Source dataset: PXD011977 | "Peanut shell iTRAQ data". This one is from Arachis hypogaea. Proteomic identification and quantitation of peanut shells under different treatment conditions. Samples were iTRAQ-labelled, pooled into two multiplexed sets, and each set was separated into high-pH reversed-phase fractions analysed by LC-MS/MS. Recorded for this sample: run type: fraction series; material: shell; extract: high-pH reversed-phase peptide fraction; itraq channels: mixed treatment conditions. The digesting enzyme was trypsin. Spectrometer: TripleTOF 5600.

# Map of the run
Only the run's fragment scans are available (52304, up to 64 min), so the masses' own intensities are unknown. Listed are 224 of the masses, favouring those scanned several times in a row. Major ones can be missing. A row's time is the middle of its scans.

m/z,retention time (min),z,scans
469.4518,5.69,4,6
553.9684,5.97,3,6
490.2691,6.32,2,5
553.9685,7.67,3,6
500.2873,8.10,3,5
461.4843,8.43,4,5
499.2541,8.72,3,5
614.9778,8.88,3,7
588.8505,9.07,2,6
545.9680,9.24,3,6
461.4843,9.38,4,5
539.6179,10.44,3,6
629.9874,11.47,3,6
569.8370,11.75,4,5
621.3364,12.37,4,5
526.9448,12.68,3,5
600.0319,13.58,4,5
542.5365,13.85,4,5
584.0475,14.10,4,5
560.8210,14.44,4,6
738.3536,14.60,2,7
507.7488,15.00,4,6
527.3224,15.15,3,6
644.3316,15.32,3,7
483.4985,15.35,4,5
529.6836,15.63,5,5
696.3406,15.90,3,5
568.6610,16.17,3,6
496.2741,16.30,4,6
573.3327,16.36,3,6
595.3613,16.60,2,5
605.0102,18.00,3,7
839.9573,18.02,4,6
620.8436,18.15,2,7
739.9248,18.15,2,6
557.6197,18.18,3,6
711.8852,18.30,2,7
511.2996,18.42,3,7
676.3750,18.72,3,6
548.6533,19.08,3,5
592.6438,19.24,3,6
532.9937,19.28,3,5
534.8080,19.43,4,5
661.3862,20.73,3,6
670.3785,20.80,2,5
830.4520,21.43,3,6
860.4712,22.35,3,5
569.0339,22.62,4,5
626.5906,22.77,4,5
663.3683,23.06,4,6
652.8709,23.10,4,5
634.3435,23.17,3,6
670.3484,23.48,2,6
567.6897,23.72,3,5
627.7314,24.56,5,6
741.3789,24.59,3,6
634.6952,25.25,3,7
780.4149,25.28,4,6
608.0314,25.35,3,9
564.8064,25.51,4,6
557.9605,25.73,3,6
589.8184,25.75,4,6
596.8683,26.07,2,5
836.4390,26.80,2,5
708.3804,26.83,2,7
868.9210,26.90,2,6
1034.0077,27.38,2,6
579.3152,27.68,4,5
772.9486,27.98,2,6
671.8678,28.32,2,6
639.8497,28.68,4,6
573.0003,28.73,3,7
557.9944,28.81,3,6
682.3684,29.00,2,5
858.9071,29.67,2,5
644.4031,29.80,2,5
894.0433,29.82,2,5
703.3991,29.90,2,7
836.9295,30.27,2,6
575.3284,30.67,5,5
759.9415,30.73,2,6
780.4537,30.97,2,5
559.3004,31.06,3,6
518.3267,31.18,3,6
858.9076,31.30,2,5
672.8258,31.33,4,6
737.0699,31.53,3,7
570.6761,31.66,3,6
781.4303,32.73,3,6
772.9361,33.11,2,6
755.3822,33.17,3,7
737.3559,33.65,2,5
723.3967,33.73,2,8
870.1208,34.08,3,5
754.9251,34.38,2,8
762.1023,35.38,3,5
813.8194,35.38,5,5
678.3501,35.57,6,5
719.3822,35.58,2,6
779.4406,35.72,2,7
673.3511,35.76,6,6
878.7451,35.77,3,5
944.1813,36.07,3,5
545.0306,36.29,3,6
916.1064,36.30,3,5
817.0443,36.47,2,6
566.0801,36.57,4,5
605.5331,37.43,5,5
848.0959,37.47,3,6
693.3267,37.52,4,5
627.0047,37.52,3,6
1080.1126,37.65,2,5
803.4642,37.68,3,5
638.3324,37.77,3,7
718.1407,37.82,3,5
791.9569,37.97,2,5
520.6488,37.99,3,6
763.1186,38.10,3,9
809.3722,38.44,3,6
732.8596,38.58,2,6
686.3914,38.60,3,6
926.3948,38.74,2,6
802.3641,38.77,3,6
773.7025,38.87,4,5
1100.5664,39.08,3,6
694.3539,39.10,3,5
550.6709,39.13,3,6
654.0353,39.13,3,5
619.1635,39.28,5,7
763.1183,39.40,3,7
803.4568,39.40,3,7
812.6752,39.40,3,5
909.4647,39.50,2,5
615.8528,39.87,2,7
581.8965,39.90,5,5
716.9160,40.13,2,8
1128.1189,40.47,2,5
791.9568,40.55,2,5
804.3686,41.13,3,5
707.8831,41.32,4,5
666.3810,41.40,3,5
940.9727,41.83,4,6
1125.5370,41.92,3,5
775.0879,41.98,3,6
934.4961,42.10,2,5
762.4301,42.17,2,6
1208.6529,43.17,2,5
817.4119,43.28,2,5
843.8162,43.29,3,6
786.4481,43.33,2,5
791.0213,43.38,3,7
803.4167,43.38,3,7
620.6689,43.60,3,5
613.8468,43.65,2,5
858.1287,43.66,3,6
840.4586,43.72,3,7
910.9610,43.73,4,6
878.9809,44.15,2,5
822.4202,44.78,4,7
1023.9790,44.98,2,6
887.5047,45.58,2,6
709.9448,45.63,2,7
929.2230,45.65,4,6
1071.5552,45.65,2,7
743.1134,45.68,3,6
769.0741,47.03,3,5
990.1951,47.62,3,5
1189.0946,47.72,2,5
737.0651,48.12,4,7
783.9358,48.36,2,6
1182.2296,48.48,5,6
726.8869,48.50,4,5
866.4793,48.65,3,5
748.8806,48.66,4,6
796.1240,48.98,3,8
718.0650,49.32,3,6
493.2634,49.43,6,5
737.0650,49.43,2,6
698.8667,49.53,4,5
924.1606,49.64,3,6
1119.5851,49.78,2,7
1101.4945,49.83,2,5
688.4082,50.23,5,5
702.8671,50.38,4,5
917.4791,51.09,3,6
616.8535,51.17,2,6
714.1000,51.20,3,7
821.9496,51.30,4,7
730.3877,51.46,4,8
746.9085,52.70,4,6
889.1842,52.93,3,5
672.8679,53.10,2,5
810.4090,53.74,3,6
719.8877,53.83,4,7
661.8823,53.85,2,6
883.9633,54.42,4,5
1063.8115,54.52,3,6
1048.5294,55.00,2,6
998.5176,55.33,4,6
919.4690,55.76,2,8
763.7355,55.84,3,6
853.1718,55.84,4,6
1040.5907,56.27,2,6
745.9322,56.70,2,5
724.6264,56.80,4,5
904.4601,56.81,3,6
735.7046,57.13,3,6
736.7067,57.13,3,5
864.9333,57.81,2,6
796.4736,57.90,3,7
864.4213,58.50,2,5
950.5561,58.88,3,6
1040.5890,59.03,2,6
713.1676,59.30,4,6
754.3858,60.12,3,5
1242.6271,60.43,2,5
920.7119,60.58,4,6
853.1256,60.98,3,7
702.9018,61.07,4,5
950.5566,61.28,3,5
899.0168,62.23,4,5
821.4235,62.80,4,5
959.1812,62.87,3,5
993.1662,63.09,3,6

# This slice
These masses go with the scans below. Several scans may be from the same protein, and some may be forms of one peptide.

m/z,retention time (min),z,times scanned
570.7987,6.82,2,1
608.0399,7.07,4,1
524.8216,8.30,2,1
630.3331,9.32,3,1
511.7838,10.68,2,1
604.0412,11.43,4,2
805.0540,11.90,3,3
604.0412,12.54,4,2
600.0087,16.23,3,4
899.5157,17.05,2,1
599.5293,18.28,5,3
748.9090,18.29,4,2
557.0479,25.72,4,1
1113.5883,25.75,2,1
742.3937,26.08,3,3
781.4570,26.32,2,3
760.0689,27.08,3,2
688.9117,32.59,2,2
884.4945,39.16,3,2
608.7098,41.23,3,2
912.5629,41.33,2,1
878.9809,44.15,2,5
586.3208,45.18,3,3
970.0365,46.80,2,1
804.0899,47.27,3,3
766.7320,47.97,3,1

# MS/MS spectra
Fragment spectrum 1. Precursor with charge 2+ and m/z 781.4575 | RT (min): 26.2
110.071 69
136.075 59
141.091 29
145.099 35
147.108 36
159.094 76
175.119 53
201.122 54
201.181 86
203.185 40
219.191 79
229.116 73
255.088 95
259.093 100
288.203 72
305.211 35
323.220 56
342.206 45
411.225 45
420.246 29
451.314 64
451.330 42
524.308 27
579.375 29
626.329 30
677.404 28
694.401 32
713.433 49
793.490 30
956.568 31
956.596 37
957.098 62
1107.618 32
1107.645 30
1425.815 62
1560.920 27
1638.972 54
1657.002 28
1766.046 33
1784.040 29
Call: IDIISINVDQK(+304.21)
Certainty: 0.99
Source protein: Dipeptidylpeptidase IV N-terminal domain-containing protein (Ahy_A08g038268, A0A445BT13)
Annotation: {"201.122": "a2", "229.116": "b2", "305.211": "intact tag", "342.206": "b3", "451.314": "y1", "524.308": "b5-18", "579.375": "y2", "694.401": "y3", "1107.618": "y7"}

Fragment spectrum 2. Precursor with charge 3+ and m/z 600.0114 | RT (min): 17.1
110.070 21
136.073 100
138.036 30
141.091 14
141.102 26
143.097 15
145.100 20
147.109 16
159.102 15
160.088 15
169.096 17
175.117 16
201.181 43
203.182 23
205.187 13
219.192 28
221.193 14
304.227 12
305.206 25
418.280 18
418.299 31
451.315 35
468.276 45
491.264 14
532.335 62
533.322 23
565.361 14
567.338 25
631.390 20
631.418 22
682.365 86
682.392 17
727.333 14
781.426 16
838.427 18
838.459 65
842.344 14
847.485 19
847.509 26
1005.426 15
Call: (+304.21)-YVDVGIPANNK(+304.21)
Certainty: 0.99
Source protein: Small ribosomal subunit protein uS2 (Ahy_A02g009213, A0A445EGC9)
Annotation: {"136.073": "immonium Y", "451.315": "y1", "468.276": "b1", "565.361": "y2", "567.338": "b2", "682.365": "b3", "781.426": "b4", "838.459": "b5", "847.485": "y5"}

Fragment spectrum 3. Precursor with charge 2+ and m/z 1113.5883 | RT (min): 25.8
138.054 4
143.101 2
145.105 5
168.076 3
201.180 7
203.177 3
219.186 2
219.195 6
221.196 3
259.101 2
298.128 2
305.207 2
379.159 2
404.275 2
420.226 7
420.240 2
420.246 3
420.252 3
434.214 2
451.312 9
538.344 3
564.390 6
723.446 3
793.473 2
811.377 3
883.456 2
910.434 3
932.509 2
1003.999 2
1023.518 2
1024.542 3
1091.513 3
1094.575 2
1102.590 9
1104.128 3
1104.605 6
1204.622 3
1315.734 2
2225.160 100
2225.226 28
Call: (+304.21)-DHWNSFIVENDLK(+304.21) selected as M+1
Certainty: 0.65
Competing matches: something else (0.35)
Source protein: Uncharacterized protein (Ahy_A07g036323, A0A445CFV6), if the peptide is right
Annotation: {"420.240": "b1", "451.312": "y1", "793.473": "y4", "1091.513": "b6", "1204.622": "b7"}

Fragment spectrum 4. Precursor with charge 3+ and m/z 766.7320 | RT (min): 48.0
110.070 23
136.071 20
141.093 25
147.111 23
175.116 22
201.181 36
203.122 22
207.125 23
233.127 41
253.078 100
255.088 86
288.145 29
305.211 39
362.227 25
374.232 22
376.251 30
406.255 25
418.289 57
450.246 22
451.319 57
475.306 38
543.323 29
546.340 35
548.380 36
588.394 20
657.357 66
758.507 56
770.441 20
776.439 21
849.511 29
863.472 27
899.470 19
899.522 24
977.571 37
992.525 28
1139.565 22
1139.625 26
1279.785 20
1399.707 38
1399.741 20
Call: (+304.21)-THNLEPYFESFINNLR
Certainty: 0.99
Source protein: Keratin, type II cytoskeletal 1 (KRT1, P04264, Homo sapiens) (or a close relative), a common contaminant
Annotation: {"110.070": "immonium H", "175.116": "y1", "305.211": "intact tag", "406.255": "b1", "450.246": "b5^2", "543.323": "b2", "657.357": "b3", "770.441": "b4", "776.439": "y6", "863.472": "y7", "992.525": "y8", "1139.565": "y9", "1399.707": "y11"}

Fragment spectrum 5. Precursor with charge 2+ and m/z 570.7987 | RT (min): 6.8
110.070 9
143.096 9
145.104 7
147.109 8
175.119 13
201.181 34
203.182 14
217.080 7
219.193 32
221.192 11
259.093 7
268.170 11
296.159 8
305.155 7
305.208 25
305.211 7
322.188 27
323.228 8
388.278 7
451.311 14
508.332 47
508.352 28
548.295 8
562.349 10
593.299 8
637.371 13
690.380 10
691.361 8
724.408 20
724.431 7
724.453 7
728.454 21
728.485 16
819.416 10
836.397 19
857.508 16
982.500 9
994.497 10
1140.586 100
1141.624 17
Call: (+304.21)-NEAAEFR
Certainty: 0.90
Source protein: Proteasome subunit alpha type (Ahy_A01g004655, A0A445ANY1)
Annotation: {"175.119": "y1", "305.211": "intact tag", "322.188": "y2", "548.295": "b2", "593.299": "y5", "690.380": "b4", "819.416": "b5"}

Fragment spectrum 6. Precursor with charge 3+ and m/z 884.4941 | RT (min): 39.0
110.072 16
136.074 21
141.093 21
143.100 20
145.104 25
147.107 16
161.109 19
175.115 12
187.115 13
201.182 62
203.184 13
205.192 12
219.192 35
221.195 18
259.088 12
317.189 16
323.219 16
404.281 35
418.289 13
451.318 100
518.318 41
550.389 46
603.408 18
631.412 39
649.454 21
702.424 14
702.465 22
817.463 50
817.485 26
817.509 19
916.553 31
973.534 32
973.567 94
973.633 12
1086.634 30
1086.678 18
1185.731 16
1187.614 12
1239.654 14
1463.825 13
Call: (+304.21)-VNLADVGIVGGLSDGSDEVVK(+304.21)
Certainty: 0.99
Source protein: ENTH domain-containing protein (Ahy_B06g085865, A0A444YVZ3)
Annotation: {"404.281": "b1", "451.318": "y1", "518.318": "b2", "550.389": "y2", "603.408": "a3", "631.412": "b3", "649.454": "y3", "817.463": "b5", "916.553": "b6", "973.567": "b7", "1086.634": "b8", "1185.731": "b9", "1239.654": "y9"}

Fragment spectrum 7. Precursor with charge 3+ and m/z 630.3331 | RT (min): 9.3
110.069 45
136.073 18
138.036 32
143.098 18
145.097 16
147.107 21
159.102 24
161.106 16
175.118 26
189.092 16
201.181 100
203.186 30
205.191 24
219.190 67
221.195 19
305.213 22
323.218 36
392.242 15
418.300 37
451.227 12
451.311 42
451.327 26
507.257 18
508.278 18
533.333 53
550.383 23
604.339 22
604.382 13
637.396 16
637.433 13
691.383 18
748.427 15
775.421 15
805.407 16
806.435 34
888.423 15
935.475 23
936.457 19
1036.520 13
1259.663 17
Call: unassigned

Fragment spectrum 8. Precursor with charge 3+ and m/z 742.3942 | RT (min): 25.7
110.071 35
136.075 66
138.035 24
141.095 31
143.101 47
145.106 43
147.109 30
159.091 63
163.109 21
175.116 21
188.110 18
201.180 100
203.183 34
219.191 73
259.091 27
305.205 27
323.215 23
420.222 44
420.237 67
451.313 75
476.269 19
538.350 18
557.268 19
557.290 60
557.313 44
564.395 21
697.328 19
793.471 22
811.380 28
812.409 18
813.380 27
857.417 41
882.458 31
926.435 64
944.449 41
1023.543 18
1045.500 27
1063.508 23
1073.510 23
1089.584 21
Call: (+304.21)-DHWNSFIVENDLK(+304.21)
Certainty: 0.99
Source protein: Uncharacterized protein (Ahy_A07g036323, A0A445CFV6)
Annotation: {"110.071": "immonium H", "159.091": "immonium W", "420.237": "b1", "451.313": "y1", "557.290": "b2", "564.395": "y2", "793.471": "y4", "857.417": "b4", "926.435": "b5-18", "944.449": "b5", "1073.510": "b6-18"}

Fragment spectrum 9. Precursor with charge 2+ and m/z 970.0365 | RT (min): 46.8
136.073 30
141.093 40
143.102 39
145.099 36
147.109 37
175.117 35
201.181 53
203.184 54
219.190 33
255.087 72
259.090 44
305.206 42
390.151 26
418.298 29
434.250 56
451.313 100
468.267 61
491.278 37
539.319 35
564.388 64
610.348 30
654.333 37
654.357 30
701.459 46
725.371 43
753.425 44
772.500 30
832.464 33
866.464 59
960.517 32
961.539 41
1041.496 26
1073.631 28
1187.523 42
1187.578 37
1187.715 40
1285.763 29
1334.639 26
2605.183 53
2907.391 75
Call: (+304.21)-EGYVLLQFAPAIASR
Certainty: 0.90
Source protein: Single-stranded DNA-binding protein (Ahy_A03g010942, A0A445DP24)
Annotation: {"136.073": "immonium Y", "175.117": "y1", "434.250": "b1", "491.278": "b2", "654.333": "b3", "753.425": "y14^2", "832.464": "y8", "960.517": "y9", "961.539": "parent-17^2", "1073.631": "y10", "1285.763": "y12"}

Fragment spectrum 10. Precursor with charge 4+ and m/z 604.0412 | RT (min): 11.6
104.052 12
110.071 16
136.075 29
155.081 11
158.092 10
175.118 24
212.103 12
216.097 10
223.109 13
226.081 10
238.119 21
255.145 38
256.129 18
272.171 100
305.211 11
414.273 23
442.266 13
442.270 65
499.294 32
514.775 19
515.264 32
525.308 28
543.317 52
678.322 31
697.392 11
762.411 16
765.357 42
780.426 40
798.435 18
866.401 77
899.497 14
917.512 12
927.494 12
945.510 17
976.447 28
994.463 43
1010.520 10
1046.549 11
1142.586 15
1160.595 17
Call: (+304.21)-HTPGTFTNQMQTSYNEPR
Certainty: 0.99
Source protein: Small ribosomal subunit protein uS2 (Ahy_A02g009213, A0A445EGC9)
Annotation: {"104.052": "immonium M", "110.071": "immonium H", "136.075": "immonium Y", "155.081": "PG internal", "158.092": "y1-17", "175.118": "y1", "216.097": "TN internal", "238.119": "TPG-18 internal", "255.145": "y2-17", "256.129": "TPG internal", "272.171": "y2", "305.211": "intact tag", "414.273": "a1", "442.270": "b1", "514.775": "b7-18^2", "515.264": "y4", "525.308": "b2-18", "543.317": "b2", "678.322": "y5", "697.392": "b4", "765.357": "y6", "780.426": "b5-18", "798.435": "b5", "866.401": "y7", "917.512": "a6", "927.494": "b6-18", "945.510": "b6", "976.447": "y8-18", "994.463": "y8", "1046.549": "b7", "1142.586": "b8-18", "1160.595": "b8"}

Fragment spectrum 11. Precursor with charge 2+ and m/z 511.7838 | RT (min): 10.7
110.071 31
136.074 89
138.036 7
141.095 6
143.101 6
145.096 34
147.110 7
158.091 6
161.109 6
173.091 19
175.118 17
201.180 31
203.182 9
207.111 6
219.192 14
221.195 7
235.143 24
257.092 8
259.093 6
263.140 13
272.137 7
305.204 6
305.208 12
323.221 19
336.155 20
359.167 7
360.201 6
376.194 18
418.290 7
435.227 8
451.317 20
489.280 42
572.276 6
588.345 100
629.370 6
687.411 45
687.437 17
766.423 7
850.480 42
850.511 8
Call: TAYVVLSNR
Certainty: 0.99
Source protein: Uncharacterized protein (Ahy_A07g036323, A0A445CFV6)
Annotation: {"136.074": "immonium Y", "145.096": "a2", "158.091": "y1-17", "173.091": "b2", "175.118": "y1", "235.143": "YV-28 internal", "263.140": "YV internal", "272.137": "y2-17", "336.155": "b3", "359.167": "y3-17", "376.194": "y3", "435.227": "b4", "489.280": "y4", "588.345": "y5", "629.370": "b6-18", "687.411": "y6", "850.480": "y7"}

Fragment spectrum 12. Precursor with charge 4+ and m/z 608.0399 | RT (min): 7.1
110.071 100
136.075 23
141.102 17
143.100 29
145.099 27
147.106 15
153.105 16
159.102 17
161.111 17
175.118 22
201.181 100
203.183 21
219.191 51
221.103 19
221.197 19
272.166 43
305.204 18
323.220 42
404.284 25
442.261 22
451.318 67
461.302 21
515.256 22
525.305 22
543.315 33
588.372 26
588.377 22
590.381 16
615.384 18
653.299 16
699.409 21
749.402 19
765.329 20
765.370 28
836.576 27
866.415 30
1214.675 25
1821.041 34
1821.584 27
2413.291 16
Against scan 10, the neutral mass is about 15.99 Da heavier. Shared peaks include that scan's b2, y1, y4 and y7.
Call: (+304.21)-HTPGTFTNQM(+15.99)QTSYNEPR
Certainty: 0.60
Competing matches: something else (0.40)
Source protein: Small ribosomal subunit protein uS2 (Ahy_A02g009213, A0A445EGC9), if the peptide is right
Annotation: {"110.071": "immonium H", "136.075": "immonium Y", "175.118": "y1", "272.166": "b2^2", "515.256": "y4", "525.305": "b2-18", "543.315": "b2", "866.415": "y7"}

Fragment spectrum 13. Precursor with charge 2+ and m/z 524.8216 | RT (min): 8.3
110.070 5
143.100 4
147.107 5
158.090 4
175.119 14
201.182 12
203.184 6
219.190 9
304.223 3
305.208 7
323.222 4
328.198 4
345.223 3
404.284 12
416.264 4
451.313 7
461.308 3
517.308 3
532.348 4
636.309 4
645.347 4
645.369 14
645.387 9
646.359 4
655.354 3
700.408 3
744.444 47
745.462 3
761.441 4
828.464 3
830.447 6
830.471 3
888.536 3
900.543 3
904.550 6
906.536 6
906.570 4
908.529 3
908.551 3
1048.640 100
Call: (+304.21)-VGATAGLR
Certainty: 0.99
Source protein: Apyrase (Ahy_A06g029304, A0A445CT59)
Annotation: {"158.090": "y1-17", "175.119": "y1", "328.198": "y3-17", "345.223": "y3", "404.284": "b1", "416.264": "y4", "461.308": "b2", "517.308": "y5", "532.348": "b3", "645.369": "y7", "761.441": "b6", "1048.640": "parent"}

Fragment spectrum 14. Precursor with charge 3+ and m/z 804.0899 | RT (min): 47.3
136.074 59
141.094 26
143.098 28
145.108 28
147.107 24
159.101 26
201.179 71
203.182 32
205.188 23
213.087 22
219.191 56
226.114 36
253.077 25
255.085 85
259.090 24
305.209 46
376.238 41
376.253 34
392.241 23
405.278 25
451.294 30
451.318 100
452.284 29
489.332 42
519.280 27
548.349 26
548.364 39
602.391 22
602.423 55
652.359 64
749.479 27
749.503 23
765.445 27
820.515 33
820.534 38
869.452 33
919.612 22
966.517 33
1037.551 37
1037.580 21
Call: (+304.21)-FAEISNAYEVLSDSEK(+304.21)
Certainty: 0.90
Source protein: DnaJ protein ERDJ3B (Ahy_A06g027099, A0A445CMM2)
Annotation: {"136.074": "immonium Y", "451.318": "y1", "452.284": "b1", "652.359": "b3", "765.445": "b4", "869.452": "y5", "966.517": "b6", "1037.551": "b7"}

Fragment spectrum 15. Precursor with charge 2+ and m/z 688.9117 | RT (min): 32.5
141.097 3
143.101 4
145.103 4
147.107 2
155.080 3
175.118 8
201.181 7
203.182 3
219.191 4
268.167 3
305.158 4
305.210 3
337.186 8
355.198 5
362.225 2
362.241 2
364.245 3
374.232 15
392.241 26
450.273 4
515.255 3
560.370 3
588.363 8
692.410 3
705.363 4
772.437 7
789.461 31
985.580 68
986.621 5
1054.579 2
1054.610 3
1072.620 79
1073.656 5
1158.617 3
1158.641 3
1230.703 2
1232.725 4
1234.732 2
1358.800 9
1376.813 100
Call: (+304.21)-SPVPGLSIFR
Certainty: 0.90
Source protein: Dipeptidylpeptidase IV N-terminal domain-containing protein (Ahy_A08g038268, A0A445BT13)
Annotation: {"175.118": "y1", "268.167": "PGL internal", "305.158": "y2-17", "305.210": "intact tag", "355.198": "PGLS internal", "364.245": "a1", "392.241": "b1", "560.370": "a3", "588.363": "b3", "692.410": "y6", "772.437": "y7-17", "789.461": "y7", "985.580": "y9", "1376.813": "parent"}

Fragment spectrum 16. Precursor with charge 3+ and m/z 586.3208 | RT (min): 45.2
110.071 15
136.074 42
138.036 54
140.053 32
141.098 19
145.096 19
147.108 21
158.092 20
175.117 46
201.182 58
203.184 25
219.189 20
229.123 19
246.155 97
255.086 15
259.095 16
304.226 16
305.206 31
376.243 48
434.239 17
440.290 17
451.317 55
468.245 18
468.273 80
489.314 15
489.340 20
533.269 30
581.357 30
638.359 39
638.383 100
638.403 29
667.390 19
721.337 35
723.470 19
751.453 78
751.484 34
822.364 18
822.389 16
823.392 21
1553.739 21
Call: (+304.21)-YLGLLATGMTADAR
Certainty: 0.99
Source protein: Proteasome subunit alpha type (Ahy_A01g004655, A0A445ANY1)
Annotation: {"136.074": "immonium Y", "158.092": "y1-17", "175.117": "y1", "246.155": "y2", "468.273": "b1", "533.269": "y5", "581.357": "b2", "638.383": "b3", "721.337": "y7", "723.470": "a4", "751.453": "b4", "822.389": "y8"}

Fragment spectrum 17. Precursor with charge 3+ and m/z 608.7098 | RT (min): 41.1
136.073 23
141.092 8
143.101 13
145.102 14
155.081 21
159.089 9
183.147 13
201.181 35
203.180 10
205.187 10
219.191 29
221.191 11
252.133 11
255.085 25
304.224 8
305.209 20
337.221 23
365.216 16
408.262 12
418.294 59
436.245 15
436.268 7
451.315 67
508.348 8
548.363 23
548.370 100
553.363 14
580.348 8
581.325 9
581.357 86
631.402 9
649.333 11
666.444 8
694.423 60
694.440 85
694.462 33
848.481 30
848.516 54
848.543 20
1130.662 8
Call: (+304.21)-LYIPGPLAFPK(+304.21)
Certainty: 0.99
Source protein: peptidylprolyl isomerase (Ahy_A03g016619, A0A445E417)
Annotation: {"136.073": "immonium Y", "155.081": "PG internal", "252.133": "PGP internal", "305.209": "intact tag", "365.216": "IPGP internal", "418.294": "b1", "451.315": "y1", "548.370": "y2", "553.363": "a2", "581.357": "b2", "666.444": "a3", "694.440": "b3", "848.516": "b5"}

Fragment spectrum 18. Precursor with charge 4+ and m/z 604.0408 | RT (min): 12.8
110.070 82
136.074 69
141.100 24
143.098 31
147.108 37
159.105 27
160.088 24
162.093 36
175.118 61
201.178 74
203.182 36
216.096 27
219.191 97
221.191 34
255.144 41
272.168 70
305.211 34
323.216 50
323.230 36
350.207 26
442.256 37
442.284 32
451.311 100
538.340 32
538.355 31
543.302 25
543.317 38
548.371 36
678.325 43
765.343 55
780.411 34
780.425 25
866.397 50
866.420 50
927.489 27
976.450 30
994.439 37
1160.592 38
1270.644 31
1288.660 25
Same precursor as scan 10. The peaks in common include scan 10's b2, b8, y1, y2, y5, y6 and y7.
Call: (+304.21)-HTPGTFTNQMQTSYNEPR
Certainty: 0.99
Source protein: Small ribosomal subunit protein uS2 (Ahy_A02g009213, A0A445EGC9)
Annotation: {"110.070": "immonium H", "136.074": "immonium Y", "175.118": "y1", "216.096": "TN internal", "255.144": "y2-17", "272.168": "y2", "305.211": "intact tag", "543.317": "b2", "678.325": "y5", "765.343": "y6", "780.425": "b5-18", "866.397": "y7", "927.489": "b6-18", "976.450": "y8-18", "994.439": "y8", "1160.592": "b8", "1270.644": "b9-18", "1288.660": "b9"}

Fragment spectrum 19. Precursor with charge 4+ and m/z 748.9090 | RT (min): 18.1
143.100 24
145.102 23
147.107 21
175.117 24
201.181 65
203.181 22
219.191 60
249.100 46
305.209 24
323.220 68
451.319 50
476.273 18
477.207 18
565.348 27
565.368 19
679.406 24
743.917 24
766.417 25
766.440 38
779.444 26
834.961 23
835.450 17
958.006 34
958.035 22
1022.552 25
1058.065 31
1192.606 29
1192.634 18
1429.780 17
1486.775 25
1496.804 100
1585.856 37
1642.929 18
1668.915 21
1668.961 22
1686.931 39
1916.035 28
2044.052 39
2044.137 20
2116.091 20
Call: (+304.21)-LK(+304.21)M(+15.99)QFSQWIEQASEPNK(+304.21)
Certainty: 0.25
Competing matches: something else (0.75)
Source protein: Uncharacterized protein (Ahy_B04g070837, A0A444ZJT5), if the peptide is right
Annotation: {"305.209": "intact tag", "451.319": "y1", "565.368": "y2", "1022.552": "b11^2", "1058.065": "b12^2", "1916.035": "b10", "2044.137": "b11"}

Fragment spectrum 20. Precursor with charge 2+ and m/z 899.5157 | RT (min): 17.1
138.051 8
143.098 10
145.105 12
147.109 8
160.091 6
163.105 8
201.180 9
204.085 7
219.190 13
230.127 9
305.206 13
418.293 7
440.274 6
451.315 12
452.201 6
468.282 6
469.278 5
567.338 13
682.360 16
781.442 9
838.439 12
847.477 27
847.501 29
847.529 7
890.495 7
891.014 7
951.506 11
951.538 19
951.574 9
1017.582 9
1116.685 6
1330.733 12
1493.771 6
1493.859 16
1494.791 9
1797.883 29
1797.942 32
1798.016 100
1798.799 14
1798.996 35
The same neutral mass as scan 2, in a different charge state and at about the same time. Recurring here: that scan's b1, b2, b3, b4, y1 and y5.
Call: (+304.21)-YVDVGIPANNK(+304.21)
Certainty: 0.99
Source protein: Small ribosomal subunit protein uS2 (Ahy_A02g009213, A0A445EGC9)
Annotation: {"440.274": "a1", "451.315": "y1", "468.282": "b1", "567.338": "b2", "682.360": "b3", "781.442": "b4", "847.501": "y5", "890.495": "parent-18^2", "891.014": "parent-17^2", "951.538": "b6", "1017.582": "y7", "1116.685": "y8", "1330.733": "y10", "1798.016": "parent"}

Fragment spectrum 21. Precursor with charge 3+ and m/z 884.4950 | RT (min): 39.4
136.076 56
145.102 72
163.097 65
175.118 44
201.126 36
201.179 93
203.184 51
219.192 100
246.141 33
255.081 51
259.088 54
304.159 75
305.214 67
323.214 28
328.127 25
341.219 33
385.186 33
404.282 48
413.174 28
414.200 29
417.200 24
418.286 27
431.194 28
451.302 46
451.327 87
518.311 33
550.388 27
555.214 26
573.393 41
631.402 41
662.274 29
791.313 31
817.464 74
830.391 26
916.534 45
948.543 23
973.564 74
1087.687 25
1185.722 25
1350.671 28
Same precursor as scan 6 and at about the same time. Recurring here: scan 6's b1, b3, b5, b6, b7, b9, y1 and y2.
Call: (+304.21)-VNLADVGIVGGLSDGSDEVVK(+304.21)
Certainty: 0.90
Source protein: ENTH domain-containing protein (Ahy_B06g085865, A0A444YVZ3)
Annotation: {"305.214": "intact tag", "404.282": "b1", "414.200": "NLAD internal", "451.327": "y1", "550.388": "y2", "631.402": "b3", "817.464": "b5", "916.534": "b6", "973.564": "b7", "1185.722": "b9"}

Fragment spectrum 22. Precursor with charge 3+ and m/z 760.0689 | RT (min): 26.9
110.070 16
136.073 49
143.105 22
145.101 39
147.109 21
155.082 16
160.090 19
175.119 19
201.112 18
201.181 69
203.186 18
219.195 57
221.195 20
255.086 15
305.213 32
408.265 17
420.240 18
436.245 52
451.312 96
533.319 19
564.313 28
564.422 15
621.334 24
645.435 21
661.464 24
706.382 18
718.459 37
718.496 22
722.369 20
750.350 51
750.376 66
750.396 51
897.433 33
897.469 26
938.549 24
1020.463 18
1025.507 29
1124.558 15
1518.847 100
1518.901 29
Call: (+304.21)-MQGEFQVTN(+0.98)GYGPLK(+304.21)
Certainty: 0.85
Competing matches: something else (0.15)
Source protein: Uncharacterized protein (Ahy_A07g036323, A0A445CFV6)
Annotation: {"136.073": "immonium Y", "305.213": "intact tag", "408.265": "a1", "436.245": "b1", "451.312": "y1", "564.313": "b2", "621.334": "b3", "661.464": "y3", "718.459": "y4", "750.376": "b4", "897.433": "b5", "938.549": "y6", "1025.507": "b6", "1124.558": "b7"}

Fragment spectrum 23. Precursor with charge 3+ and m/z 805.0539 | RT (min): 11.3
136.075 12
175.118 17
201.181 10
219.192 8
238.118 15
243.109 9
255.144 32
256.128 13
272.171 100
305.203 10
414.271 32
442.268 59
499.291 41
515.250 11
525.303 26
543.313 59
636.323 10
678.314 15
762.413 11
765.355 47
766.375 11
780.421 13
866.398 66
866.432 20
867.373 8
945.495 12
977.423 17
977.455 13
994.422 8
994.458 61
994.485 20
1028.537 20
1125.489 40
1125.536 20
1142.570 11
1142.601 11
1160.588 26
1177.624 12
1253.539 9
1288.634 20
Same neutral mass as scan 10, in a different charge state and at about the same time. Shared peaks include that scan's b6, b8, y1, y2, y5, y6, y7 and y8.
Call: (+304.21)-HTPGTFTNQMQTSYNEPR
Certainty: 0.99
Source protein: Small ribosomal subunit protein uS2 (Ahy_A02g009213, A0A445EGC9)
Annotation: {"136.075": "immonium Y", "175.118": "y1", "238.118": "TPG-18 internal", "243.109": "NQ internal", "255.144": "y2-17", "256.128": "TPG internal", "272.171": "y2", "414.271": "a1", "442.268": "b1", "515.250": "y4", "525.303": "b2-18", "543.313": "b2", "636.323": "b9-17^2", "678.314": "y5", "765.355": "y6", "780.421": "b5-18", "866.398": "y7", "945.495": "b6", "977.423": "y8-17", "977.455": "y17-18^2", "994.458": "y8", "1028.537": "b7-18", "1125.489": "y9", "1142.601": "b8-18", "1160.588": "b8", "1253.539": "y10", "1288.634": "b9"}

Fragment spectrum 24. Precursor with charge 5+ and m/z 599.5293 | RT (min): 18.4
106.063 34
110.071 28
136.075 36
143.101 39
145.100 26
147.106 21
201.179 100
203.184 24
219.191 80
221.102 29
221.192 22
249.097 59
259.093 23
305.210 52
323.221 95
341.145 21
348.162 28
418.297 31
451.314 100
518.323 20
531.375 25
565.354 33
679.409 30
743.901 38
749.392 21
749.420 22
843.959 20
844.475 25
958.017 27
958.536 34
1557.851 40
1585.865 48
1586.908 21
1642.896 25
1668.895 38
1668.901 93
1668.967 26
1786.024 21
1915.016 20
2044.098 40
Call: (+304.21)-LK(+304.21)M(+15.99)QFSQWIEQASEPNK(+304.21) selected as M+1
Certainty: 0.35
Competing matches: (+304.21)-LK(+304.21)M(+15.99)QFSQWIEQ(+0.98)ASEPNK(+304.21) (0.05); something else (0.60)
Deamidation and a 13C precursor both add about 1 Da.
Source protein: Uncharacterized protein (Ahy_B04g070837, A0A444ZJT5), if the peptide is right
Annotation for the leading candidate: {"305.210": "intact tag", "418.297": "b1", "451.314": "y1", "565.354": "y2", "958.536": "b10^2", "2044.098": "b11"}

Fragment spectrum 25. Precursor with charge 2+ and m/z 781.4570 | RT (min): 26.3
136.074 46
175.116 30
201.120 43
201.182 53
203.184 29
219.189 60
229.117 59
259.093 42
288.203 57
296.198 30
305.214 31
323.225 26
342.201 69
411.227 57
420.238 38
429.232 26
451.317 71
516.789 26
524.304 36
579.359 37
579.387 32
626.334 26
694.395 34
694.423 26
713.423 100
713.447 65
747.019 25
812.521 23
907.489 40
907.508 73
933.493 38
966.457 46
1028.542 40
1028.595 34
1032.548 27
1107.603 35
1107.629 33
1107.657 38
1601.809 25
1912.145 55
The same precursor as scan 1 and at about the same time. Recurring here: scan 1's b2, b3, y1, y3 and y7.
Call: IDIISINVDQK(+304.21)
Certainty: 0.99
Source protein: Dipeptidylpeptidase IV N-terminal domain-containing protein (Ahy_A08g038268, A0A445BT13)
Annotation: {"201.120": "a2", "229.117": "b2", "305.214": "intact tag", "342.201": "b3", "429.232": "DIIS internal", "451.317": "y1", "524.304": "b5-18", "694.395": "y3", "907.508": "y5", "1107.629": "y7"}

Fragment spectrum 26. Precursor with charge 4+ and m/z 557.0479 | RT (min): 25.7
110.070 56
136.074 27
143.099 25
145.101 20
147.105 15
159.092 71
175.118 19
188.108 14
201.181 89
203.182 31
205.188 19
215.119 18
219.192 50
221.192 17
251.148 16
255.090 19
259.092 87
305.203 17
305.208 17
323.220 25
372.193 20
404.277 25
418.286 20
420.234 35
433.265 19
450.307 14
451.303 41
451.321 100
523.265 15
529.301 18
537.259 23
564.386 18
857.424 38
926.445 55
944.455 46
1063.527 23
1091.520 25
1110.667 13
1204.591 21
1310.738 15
The same neutral mass as scan 8, at another charge and at about the same time. Recurring here: scan 8's b1, b4, b5 and y1.
Call: (+304.21)-DHWNSFIVENDLK(+304.21)
Certainty: 0.99
Source protein: Uncharacterized protein (Ahy_A07g036323, A0A445CFV6)
Annotation: {"110.070": "immonium H", "159.092": "immonium W", "372.193": "b3^2", "420.234": "b1", "451.321": "y1", "529.301": "a2", "537.259": "b6-18^2", "857.424": "b4", "926.445": "b5-18", "944.455": "b5", "1063.527": "a6", "1091.520": "b6", "1204.591": "b7"}

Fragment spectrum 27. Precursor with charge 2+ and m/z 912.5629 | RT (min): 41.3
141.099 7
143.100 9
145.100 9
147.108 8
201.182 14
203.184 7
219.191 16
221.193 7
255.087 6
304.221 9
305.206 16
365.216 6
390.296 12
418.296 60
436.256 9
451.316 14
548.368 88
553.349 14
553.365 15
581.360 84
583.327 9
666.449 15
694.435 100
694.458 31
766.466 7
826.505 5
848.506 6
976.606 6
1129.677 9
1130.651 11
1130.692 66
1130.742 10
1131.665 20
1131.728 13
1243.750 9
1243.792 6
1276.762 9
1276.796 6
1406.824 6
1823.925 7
The same neutral mass as scan 17, at another charge and at about the same time. The peaks in common include that scan's b1, b2, b3, b5, y1 and y2.
Call: (+304.21)-LYIPGPLAFPK(+304.21)
Certainty: 0.99
Source protein: peptidylprolyl isomerase (Ahy_A03g016619, A0A445E417)
Annotation: {"365.216": "IPGP internal", "390.296": "a1", "418.296": "b1", "436.256": "PGPLA internal", "451.316": "y1", "548.368": "y2", "553.365": "a2", "581.360": "b2", "666.449": "a3", "694.435": "b3", "766.466": "y4", "848.506": "b5", "976.606": "y6", "1129.677": "b8", "1130.692": "y8", "1243.792": "y9", "1276.762": "b9", "1406.824": "y10"}

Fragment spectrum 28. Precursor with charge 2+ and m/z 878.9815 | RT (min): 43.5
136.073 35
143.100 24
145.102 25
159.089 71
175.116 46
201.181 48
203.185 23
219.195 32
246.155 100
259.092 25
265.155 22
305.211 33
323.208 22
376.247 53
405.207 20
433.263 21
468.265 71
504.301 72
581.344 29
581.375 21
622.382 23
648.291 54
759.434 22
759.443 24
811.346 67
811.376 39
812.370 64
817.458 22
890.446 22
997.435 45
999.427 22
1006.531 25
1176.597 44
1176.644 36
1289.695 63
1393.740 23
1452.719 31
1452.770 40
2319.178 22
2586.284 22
Call: (+304.21)-YLGLLATGMTADAR
Certainty: 0.90
Source protein: Proteasome subunit alpha type (Ahy_A01g004655, A0A445ANY1)
Annotation: {"136.073": "immonium Y", "175.116": "y1", "246.155": "y2", "305.211": "intact tag", "1176.597": "y12", "1289.695": "y13"}

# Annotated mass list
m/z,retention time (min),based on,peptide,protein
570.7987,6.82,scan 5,(+304.21)-NEAAEFR,Proteasome subunit alpha type (A0A445ANY1)
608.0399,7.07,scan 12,(+304.21)-HTPGTFTNQM(+15.99)QTSYNEPR (uncertain),"Small ribosomal subunit protein uS2 (A0A445EGC9), if the peptide is right"
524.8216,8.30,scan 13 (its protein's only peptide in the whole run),(+304.21)-VGATAGLR,Apyrase (A0A445CT59) (rests on one peptide)
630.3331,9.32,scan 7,unknown,-
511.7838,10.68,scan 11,TAYVVLSNR,Uncharacterized protein (A0A445CFV6)
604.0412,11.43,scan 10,(+304.21)-HTPGTFTNQMQTSYNEPR,Small ribosomal subunit protein uS2 (A0A445EGC9)
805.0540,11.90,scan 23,(+304.21)-HTPGTFTNQMQTSYNEPR,Small ribosomal subunit protein uS2 (A0A445EGC9)
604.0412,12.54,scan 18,(+304.21)-HTPGTFTNQMQTSYNEPR,Small ribosomal subunit protein uS2 (A0A445EGC9)
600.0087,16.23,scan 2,(+304.21)-YVDVGIPANNK(+304.21),Small ribosomal subunit protein uS2 (A0A445EGC9)
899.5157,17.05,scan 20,(+304.21)-YVDVGIPANNK(+304.21),Small ribosomal subunit protein uS2 (A0A445EGC9)
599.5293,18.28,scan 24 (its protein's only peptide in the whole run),(+304.21)-LK(+304.21)M(+15.99)QFSQWIEQASEPNK(+304.21) selected as M+1 (only a guess),"Uncharacterized protein (A0A444ZJT5), if the peptide is right (rests on one peptide)"
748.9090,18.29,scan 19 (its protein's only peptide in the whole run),(+304.21)-LK(+304.21)M(+15.99)QFSQWIEQASEPNK(+304.21) (only a guess),"Uncharacterized protein (A0A444ZJT5), if the peptide is right (rests on one peptide)"
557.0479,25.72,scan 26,(+304.21)-DHWNSFIVENDLK(+304.21),Uncharacterized protein (A0A445CFV6)
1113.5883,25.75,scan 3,(+304.21)-DHWNSFIVENDLK(+304.21) selected as M+1 (uncertain),"Uncharacterized protein (A0A445CFV6), if the peptide is right"
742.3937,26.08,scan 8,(+304.21)-DHWNSFIVENDLK(+304.21),Uncharacterized protein (A0A445CFV6)
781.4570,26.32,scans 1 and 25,IDIISINVDQK(+304.21),Dipeptidylpeptidase IV N-terminal domain-containing protein (A0A445BT13)
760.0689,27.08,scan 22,(+304.21)-MQGEFQVTN(+0.98)GYGPLK(+304.21),Uncharacterized protein (A0A445CFV6)
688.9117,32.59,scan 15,(+304.21)-SPVPGLSIFR,Dipeptidylpeptidase IV N-terminal domain-containing protein (A0A445BT13)
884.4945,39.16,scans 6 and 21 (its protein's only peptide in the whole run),(+304.21)-VNLADVGIVGGLSDGSDEVVK(+304.21),ENTH domain-containing protein (A0A444YVZ3) (rests on one peptide)
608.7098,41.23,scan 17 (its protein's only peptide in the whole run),(+304.21)-LYIPGPLAFPK(+304.21),peptidylprolyl isomerase (A0A445E417) (rests on one peptide)
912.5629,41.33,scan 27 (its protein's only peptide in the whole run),(+304.21)-LYIPGPLAFPK(+304.21),peptidylprolyl isomerase (A0A445E417) (rests on one peptide)
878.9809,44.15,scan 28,(+304.21)-YLGLLATGMTADAR,Proteasome subunit alpha type (A0A445ANY1)
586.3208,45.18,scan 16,(+304.21)-YLGLLATGMTADAR,Proteasome subunit alpha type (A0A445ANY1)
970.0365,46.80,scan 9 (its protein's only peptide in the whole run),(+304.21)-EGYVLLQFAPAIASR,Single-stranded DNA-binding protein (A0A445DP24) (rests on one peptide)
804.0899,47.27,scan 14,(+304.21)-FAEISNAYEVLSDSEK(+304.21),DnaJ protein ERDJ3B (A0A445CMM2)
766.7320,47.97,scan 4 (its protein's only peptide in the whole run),(+304.21)-THNLEPYFESFINNLR,"KRT1 of Homo sapiens (or a close relative), a contaminant (rests on one peptide)"

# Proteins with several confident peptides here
- Scans 1, 15 and 25: 2 peptides of Dipeptidylpeptidase IV N-terminal domain-containing protein (Ahy_A08g038268, A0A445BT13). These scans cover residues 396-405 and 474-484 of its 703 residues.
- Scans 2, 10, 18, 20 and 23: 2 peptides of Small ribosomal subunit protein uS2 (Ahy_A02g009213, A0A445EGC9). These scans cover residues 106-123 and 159-169 of its 666 residues. Scan 12 may belong here too.
- Scans 5, 16 and 28: 2 peptides of Proteasome subunit alpha type (Ahy_A01g004655, A0A445ANY1). These scans cover residues 75-88 and 96-102 of its 246 residues.
- Scans 8, 11, 22 and 26: 3 peptides of Uncharacterized protein (Ahy_A07g036323, A0A445CFV6). These scans cover residues 199-213, 220-232 and 371-379 of its 505 residues. Scan 3 may belong here too.